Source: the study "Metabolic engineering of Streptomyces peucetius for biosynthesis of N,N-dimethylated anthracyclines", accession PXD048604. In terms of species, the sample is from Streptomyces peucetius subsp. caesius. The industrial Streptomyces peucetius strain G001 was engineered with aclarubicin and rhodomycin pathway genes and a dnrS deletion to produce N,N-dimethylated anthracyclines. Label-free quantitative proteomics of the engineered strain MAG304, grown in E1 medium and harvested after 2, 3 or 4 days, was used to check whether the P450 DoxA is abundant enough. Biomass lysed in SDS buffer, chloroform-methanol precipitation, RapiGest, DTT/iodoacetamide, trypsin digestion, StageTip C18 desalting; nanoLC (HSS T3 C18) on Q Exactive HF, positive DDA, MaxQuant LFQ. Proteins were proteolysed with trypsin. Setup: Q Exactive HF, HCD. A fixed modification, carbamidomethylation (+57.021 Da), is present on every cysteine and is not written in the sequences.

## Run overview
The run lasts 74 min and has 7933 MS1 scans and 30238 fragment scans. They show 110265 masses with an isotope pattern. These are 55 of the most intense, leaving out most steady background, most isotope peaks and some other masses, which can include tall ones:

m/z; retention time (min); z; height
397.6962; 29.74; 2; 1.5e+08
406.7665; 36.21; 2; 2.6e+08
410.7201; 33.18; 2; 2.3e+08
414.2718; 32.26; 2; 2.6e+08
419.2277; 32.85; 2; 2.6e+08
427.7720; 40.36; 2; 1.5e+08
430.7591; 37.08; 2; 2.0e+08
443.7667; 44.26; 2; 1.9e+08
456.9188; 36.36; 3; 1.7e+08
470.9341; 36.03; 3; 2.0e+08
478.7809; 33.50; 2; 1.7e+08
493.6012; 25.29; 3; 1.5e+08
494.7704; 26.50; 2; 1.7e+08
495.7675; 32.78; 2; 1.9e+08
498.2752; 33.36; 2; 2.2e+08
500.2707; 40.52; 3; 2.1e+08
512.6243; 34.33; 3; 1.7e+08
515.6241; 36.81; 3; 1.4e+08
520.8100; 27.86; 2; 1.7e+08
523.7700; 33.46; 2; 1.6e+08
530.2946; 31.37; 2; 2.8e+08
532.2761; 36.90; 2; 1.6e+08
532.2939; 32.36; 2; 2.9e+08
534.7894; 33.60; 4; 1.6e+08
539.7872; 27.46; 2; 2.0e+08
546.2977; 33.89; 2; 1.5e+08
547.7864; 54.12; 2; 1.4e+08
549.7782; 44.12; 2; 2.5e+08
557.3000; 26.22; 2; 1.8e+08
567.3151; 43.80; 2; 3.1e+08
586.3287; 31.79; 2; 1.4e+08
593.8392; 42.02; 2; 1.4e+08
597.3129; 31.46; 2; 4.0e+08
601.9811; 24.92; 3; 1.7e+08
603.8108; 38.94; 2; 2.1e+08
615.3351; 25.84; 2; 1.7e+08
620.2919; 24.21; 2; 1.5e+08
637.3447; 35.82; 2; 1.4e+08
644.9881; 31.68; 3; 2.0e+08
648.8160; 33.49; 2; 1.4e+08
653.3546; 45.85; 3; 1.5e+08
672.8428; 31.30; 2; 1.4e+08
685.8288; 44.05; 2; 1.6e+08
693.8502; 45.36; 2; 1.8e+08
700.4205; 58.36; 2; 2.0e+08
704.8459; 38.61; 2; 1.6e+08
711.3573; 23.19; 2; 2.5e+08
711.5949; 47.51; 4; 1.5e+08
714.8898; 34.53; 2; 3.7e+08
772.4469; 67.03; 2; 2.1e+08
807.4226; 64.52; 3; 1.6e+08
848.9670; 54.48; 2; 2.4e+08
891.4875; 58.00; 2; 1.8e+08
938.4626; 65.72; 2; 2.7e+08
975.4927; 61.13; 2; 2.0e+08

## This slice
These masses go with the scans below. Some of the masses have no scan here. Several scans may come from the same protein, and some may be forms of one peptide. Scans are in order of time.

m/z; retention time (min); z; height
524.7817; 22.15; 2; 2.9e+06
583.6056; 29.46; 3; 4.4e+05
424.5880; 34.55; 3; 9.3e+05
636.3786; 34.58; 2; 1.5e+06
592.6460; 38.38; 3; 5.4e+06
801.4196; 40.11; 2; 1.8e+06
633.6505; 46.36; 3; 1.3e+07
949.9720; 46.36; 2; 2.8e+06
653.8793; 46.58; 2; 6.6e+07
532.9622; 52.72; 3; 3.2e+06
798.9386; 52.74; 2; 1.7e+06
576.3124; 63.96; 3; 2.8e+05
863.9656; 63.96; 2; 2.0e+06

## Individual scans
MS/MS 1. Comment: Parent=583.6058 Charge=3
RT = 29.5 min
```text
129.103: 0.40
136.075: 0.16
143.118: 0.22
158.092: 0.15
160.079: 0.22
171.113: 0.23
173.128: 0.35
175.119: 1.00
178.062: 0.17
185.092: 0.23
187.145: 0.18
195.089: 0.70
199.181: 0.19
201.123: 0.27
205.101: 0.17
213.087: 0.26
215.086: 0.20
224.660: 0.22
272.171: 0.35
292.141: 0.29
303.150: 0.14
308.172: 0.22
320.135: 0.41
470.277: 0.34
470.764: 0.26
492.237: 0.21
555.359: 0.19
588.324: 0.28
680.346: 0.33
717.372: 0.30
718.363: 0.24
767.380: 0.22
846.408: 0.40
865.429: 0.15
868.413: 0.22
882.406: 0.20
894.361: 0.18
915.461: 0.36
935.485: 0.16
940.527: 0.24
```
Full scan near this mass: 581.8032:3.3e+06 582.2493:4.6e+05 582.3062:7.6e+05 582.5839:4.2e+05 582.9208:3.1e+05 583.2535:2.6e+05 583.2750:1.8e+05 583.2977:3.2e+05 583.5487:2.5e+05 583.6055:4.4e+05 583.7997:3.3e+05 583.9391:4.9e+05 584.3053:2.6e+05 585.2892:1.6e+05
Peak identities:
y1 175.119
y6 680.346
y7 767.380
y8 882.406
b2 195.089
b3 308.172
y1-NH3 158.092
Matches:
  GHIPDEAFDSPAEHAR [90%]

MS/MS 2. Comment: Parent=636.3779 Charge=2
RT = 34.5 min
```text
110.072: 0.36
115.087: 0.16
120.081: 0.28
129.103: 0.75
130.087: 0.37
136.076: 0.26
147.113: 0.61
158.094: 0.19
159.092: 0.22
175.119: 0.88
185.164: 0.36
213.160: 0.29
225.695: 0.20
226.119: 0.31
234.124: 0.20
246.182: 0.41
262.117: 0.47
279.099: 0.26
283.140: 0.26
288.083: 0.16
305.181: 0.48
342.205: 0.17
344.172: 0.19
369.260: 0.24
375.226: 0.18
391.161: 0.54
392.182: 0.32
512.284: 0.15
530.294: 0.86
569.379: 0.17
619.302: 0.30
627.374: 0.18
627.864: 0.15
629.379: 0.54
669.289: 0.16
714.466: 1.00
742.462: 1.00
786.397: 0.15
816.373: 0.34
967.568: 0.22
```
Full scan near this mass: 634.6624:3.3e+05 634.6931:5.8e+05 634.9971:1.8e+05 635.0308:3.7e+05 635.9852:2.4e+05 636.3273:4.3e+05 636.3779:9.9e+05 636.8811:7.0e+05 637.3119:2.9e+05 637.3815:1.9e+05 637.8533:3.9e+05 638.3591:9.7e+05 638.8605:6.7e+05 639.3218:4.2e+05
Peak identities:
y1 147.113
y3 305.181
y5 530.294
b3 369.260
b5 629.379
b6 742.462
b8 967.568
y1-H2O 129.103
y1-NH3 130.087
y5-H2O 512.284
a6 714.466
parent-H2O(2+) 627.374
parent-NH3(2+) 627.864
PQG internal 283.140
Y immonium 136.076
Matches:
  RIVPYIPQGTK [99%]
Source protein: Phosphatidylserine decarboxylase proenzyme (psd, A0ABY6II08)

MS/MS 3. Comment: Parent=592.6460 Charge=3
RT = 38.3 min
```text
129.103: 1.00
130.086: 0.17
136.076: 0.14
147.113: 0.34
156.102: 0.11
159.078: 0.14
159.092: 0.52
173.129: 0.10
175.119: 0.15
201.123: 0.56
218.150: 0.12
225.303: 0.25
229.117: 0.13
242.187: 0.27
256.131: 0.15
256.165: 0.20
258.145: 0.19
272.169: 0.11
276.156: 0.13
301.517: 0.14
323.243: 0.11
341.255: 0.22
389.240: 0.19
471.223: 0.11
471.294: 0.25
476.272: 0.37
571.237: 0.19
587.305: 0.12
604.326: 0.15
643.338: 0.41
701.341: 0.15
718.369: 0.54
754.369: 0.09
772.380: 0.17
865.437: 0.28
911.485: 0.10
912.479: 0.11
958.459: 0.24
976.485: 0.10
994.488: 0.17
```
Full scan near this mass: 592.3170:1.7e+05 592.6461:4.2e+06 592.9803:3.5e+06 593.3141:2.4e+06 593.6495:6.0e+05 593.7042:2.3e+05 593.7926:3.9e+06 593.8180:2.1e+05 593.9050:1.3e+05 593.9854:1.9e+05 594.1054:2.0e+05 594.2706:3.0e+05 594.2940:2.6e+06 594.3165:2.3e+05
Peak identities:
y1 147.113
y2 276.156
y3 389.240
y4 476.272
y5 604.326
y6 718.369
y7 865.437
y8 994.488
b2 242.187
b3 341.255
b9 911.485
y1-H2O 129.103
y1-NH3 130.086
y2-H2O 258.145
y5-NH3 587.305
y6-NH3 701.341
b3-H2O 323.243
GT internal 159.078
SL-CO internal 173.129
SL internal 201.123
PGT internal 256.131
PGTGEE internal 571.237
Matches:
  IKVPGTGEEFNQSLEK [99%]

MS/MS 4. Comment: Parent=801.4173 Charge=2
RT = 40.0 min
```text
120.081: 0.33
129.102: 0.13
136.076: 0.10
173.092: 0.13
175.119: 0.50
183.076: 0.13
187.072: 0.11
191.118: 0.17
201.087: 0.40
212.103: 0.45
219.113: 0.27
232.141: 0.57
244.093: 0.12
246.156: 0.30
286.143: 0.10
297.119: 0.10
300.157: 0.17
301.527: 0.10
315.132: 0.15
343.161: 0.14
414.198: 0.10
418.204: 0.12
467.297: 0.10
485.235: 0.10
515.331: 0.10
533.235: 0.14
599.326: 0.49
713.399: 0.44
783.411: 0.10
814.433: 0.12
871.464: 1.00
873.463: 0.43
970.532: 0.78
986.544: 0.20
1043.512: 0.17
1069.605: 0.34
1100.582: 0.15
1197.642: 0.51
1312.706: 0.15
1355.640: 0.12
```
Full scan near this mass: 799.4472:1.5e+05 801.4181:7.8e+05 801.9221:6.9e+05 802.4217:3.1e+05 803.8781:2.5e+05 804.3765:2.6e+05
Peak identities:
y1 175.119
y2 232.141
y4 418.204
y7 713.399
y9 871.464
y10 970.532
y11 1069.605
b2 219.113
b6 533.235
a2 191.118
GE internal 187.072
GGE internal 244.093
AGGE internal 315.132
GGEV internal 343.161
F immonium 120.081
Matches:
  FAAGGEVVGTPVVADGR [99%]

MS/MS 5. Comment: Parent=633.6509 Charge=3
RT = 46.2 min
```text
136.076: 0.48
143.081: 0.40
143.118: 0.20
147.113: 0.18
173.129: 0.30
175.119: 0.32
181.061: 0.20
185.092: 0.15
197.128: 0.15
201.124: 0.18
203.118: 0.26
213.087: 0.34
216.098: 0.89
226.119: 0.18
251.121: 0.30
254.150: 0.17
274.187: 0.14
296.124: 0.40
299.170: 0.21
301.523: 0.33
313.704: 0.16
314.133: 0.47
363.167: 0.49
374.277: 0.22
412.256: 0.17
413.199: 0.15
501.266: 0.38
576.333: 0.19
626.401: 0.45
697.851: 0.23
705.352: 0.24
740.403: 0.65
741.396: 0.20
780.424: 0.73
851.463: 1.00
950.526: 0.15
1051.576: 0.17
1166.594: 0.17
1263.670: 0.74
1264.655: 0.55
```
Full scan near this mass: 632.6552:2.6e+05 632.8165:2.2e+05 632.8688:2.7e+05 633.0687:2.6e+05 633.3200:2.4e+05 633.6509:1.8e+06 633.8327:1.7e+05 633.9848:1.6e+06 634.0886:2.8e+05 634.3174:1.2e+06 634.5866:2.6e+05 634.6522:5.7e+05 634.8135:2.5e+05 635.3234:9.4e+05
Peak identities:
y1 147.113
y3 374.277
y5 576.333
y7 780.424
y8 851.463
y9 950.526
y10 1051.576
y11 1166.594
y12 1263.670
y13(2+) 697.851
b2 143.081
PDT-H2O internal 296.124
PDT internal 314.133
SQF internal 363.167
PDTV internal 413.199
Matches:
  AASQFMPDTVAGFSDKVK [99%]

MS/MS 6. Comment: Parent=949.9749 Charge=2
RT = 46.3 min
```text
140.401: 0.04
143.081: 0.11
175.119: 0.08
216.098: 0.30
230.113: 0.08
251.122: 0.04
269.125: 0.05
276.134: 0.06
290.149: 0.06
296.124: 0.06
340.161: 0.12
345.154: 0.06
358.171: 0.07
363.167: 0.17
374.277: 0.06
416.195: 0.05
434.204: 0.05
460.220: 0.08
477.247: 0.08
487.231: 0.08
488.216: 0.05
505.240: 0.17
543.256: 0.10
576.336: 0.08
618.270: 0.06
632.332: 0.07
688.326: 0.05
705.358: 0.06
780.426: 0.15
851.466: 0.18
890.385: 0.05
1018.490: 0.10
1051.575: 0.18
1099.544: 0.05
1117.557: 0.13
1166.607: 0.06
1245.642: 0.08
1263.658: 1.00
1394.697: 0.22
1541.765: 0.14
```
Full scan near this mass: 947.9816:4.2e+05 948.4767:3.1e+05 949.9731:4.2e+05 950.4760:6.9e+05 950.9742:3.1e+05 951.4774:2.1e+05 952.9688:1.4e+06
The same neutral mass as scan 5, in a different charge state and at about the same time. Shared peaks include that scan's b2, y3, y5, y7, y8, y10, y11 and y12.
Peak identities:
y3 374.277
y5 576.336
y7 780.426
y8 851.466
y10 1051.575
y11 1166.607
y12 1263.658
y12(2+) 632.332
y13 1394.697
y14 1541.765
b2 143.081
b3 230.113
b4 358.171
b5 505.240
y12-H2O 1245.642
b4-H2O 340.161
b5-H2O 487.231
b5-NH3 488.216
b6-H2O 618.270
a5 477.247
SQ internal 216.098
QF internal 276.134
SQF-H2O internal 345.154
SQF internal 363.167
ASQF internal 434.204
Matches:
  AASQFMPDTVAGFSDKVK [99%]

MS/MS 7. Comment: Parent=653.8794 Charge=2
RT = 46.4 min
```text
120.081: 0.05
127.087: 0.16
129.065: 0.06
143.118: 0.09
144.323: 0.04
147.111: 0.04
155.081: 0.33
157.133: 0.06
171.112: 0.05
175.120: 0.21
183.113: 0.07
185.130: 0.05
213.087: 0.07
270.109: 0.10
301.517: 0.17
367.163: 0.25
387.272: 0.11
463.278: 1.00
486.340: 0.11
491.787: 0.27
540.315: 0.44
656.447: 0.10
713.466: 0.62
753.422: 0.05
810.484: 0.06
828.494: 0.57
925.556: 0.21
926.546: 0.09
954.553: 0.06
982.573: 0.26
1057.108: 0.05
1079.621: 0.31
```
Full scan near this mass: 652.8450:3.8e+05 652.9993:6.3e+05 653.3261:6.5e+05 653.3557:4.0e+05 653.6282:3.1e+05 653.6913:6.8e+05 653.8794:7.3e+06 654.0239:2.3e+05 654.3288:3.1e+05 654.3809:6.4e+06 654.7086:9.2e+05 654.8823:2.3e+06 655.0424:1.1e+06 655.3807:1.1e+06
Peak identities: nothing assigned
Matches: unassigned

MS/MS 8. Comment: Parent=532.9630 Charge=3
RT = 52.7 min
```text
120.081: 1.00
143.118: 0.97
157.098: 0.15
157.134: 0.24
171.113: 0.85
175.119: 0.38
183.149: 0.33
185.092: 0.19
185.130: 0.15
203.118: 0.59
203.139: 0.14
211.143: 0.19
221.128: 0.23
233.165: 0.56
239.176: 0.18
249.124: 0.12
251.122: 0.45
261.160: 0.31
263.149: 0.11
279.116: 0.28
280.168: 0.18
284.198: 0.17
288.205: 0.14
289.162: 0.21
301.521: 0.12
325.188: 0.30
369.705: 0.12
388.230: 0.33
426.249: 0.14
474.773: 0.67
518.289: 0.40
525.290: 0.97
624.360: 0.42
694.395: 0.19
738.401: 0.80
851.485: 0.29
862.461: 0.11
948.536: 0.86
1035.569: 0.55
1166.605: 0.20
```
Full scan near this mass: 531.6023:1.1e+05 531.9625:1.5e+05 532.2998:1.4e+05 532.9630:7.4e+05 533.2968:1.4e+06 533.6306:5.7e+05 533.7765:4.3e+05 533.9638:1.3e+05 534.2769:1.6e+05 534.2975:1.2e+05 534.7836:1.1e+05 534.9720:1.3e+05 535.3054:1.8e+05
Peak identities:
y1 175.119
y2 289.162
y3 388.230
y4 525.290
y4(2+) 263.149
y5 624.360
y6 738.401
y6(2+) 369.705
y7 851.485
y7(2+) 426.249
y8 948.536
y8(2+) 474.773
y9 1035.569
y9(2+) 518.289
y10 1166.605
b2 171.113
b3 284.198
a2 143.118
SP-CO internal 157.098
AI-CO internal 157.134
PL-CO internal 183.149
SP internal 185.092
AI internal 185.130
PL internal 211.143
IF-CO internal 233.165
FM-CO internal 251.122
IF internal 261.160
FM internal 279.116
PLN internal 325.188
F immonium 120.081
Matches:
  VAIFMSPLNVHVNR [99%]
Source protein: Phosphatidylserine decarboxylase proenzyme (psd, A0ABY6II08)

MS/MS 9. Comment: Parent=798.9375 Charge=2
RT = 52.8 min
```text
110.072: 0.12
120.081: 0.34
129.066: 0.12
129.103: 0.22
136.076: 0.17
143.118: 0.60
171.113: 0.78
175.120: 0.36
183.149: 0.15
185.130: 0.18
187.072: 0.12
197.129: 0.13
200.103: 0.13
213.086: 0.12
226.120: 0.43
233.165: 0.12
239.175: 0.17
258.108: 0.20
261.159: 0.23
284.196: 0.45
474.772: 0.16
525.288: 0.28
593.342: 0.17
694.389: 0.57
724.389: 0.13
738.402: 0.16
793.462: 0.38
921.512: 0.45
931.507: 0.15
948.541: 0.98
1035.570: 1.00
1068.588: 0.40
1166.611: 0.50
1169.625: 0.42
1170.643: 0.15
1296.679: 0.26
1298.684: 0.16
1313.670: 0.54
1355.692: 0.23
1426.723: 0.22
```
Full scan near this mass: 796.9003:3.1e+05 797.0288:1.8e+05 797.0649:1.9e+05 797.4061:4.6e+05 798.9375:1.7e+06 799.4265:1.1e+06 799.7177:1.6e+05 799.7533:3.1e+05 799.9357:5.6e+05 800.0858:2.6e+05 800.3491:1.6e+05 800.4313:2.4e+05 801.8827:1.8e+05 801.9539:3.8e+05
The same neutral mass as scan 8, at another charge and at about the same time. The peaks in common include that scan's b3, y1, y4, y6, y8, y8(2+), y9 and y10.
Peak identities:
y1 175.120
y4 525.288
y6 738.402
y8 948.541
y8(2+) 474.772
y9 1035.570
y10 1166.611
y11 1313.670
b2 171.113
b3 284.196
y8-NH3 931.507
a2 143.118
AI internal 185.130
IF-CO internal 233.165
IF internal 261.159
H immonium 110.072
F immonium 120.081
Matches:
  VAIFMSPLNVHVNR [99%]
Source protein: Phosphatidylserine decarboxylase proenzyme (psd, A0ABY6II08)

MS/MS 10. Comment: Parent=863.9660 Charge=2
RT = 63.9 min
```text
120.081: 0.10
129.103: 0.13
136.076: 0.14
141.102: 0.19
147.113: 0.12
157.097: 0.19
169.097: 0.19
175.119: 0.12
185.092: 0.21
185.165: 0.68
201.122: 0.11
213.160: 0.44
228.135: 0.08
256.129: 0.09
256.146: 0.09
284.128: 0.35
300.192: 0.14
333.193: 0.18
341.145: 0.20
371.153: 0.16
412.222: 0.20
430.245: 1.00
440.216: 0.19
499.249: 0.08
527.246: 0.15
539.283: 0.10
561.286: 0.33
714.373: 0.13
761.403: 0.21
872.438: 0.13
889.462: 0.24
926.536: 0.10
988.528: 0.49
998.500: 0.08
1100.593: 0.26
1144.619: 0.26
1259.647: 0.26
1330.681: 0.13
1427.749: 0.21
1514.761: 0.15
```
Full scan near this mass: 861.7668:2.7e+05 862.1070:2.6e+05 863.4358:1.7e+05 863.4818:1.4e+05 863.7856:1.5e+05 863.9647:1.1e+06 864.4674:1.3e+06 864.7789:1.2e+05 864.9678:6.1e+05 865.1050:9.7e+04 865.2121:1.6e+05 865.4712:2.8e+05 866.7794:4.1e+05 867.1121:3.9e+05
Peak identities:
y1 147.113
y2 333.193
y3 430.245
y4 561.286
y6 761.403
y7 889.462
y8 988.528
y10 1144.619
y11 1259.647
y12 1330.681
y13 1427.749
y13(2+) 714.373
y14 1514.761
b2 213.160
b3 300.192
y1-H2O 129.103
y7-NH3 872.438
a2 185.165
PA-CO internal 141.102
GV internal 157.097
PA internal 169.097
SP internal 185.092
IS internal 201.122
VQ internal 228.135
SPA internal 256.129
PADG internal 341.145
PADGV internal 440.216
PADGVV internal 539.283
Matches:
  VISPADGVVQSIMPWK [99%]
Source protein: Phosphatidylserine decarboxylase proenzyme (psd, A0ABY6II08)

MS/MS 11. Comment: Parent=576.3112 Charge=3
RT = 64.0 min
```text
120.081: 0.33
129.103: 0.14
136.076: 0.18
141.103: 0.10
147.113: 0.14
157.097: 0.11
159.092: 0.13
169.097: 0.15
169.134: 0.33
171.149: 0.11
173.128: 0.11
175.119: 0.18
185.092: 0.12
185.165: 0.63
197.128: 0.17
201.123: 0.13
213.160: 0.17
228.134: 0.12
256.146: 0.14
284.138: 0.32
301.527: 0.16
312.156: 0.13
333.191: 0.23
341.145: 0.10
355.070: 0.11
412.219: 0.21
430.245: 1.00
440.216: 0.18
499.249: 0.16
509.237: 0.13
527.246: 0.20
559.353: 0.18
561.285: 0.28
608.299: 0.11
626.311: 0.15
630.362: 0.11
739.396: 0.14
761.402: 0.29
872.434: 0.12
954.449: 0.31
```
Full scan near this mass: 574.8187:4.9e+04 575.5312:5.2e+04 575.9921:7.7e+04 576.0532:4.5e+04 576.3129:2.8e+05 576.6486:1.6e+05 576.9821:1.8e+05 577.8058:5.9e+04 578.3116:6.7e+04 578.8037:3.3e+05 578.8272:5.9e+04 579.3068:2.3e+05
Same neutral mass as scan 10, at another charge and at about the same time. The peaks in common include that scan's b2, y1, y2, y3, y4 and y6.
Peak identities:
y1 147.113
y2 333.191
y3 430.245
y4 561.285
y6 761.402
b2 213.160
b8 739.396
y1-H2O 129.103
y7-NH3 872.434
a2 185.165
PADG internal 341.145
PADGV internal 440.216
W immonium 159.092
Matches:
  VISPADGVVQSIMPWK [90%]
Source protein: Phosphatidylserine decarboxylase proenzyme (psd, A0ABY6II08)

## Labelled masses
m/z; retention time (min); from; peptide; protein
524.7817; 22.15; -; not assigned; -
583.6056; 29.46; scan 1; GHIPDEAFDSPAEHAR; -
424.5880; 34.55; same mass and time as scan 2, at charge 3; RIVPYIPQGTK; psd
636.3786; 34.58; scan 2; RIVPYIPQGTK; psd
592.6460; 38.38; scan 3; IKVPGTGEEFNQSLEK; -
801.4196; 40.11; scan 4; FAAGGEVVGTPVVADGR; -
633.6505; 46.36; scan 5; AASQFMPDTVAGFSDKVK; -
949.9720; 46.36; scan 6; AASQFMPDTVAGFSDKVK; -
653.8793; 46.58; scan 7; not assigned; -
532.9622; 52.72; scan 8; VAIFMSPLNVHVNR; psd
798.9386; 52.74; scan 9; VAIFMSPLNVHVNR; psd
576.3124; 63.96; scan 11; VISPADGVVQSIMPWK; psd
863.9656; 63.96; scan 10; VISPADGVVQSIMPWK; psd

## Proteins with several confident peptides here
- Scans 2, 8, 9, 10 and 11: 3 peptides of Phosphatidylserine decarboxylase proenzyme (psd, A0ABY6II08). These scans cover residues 76-91, 97-110 and 164-174 of its 218 residues.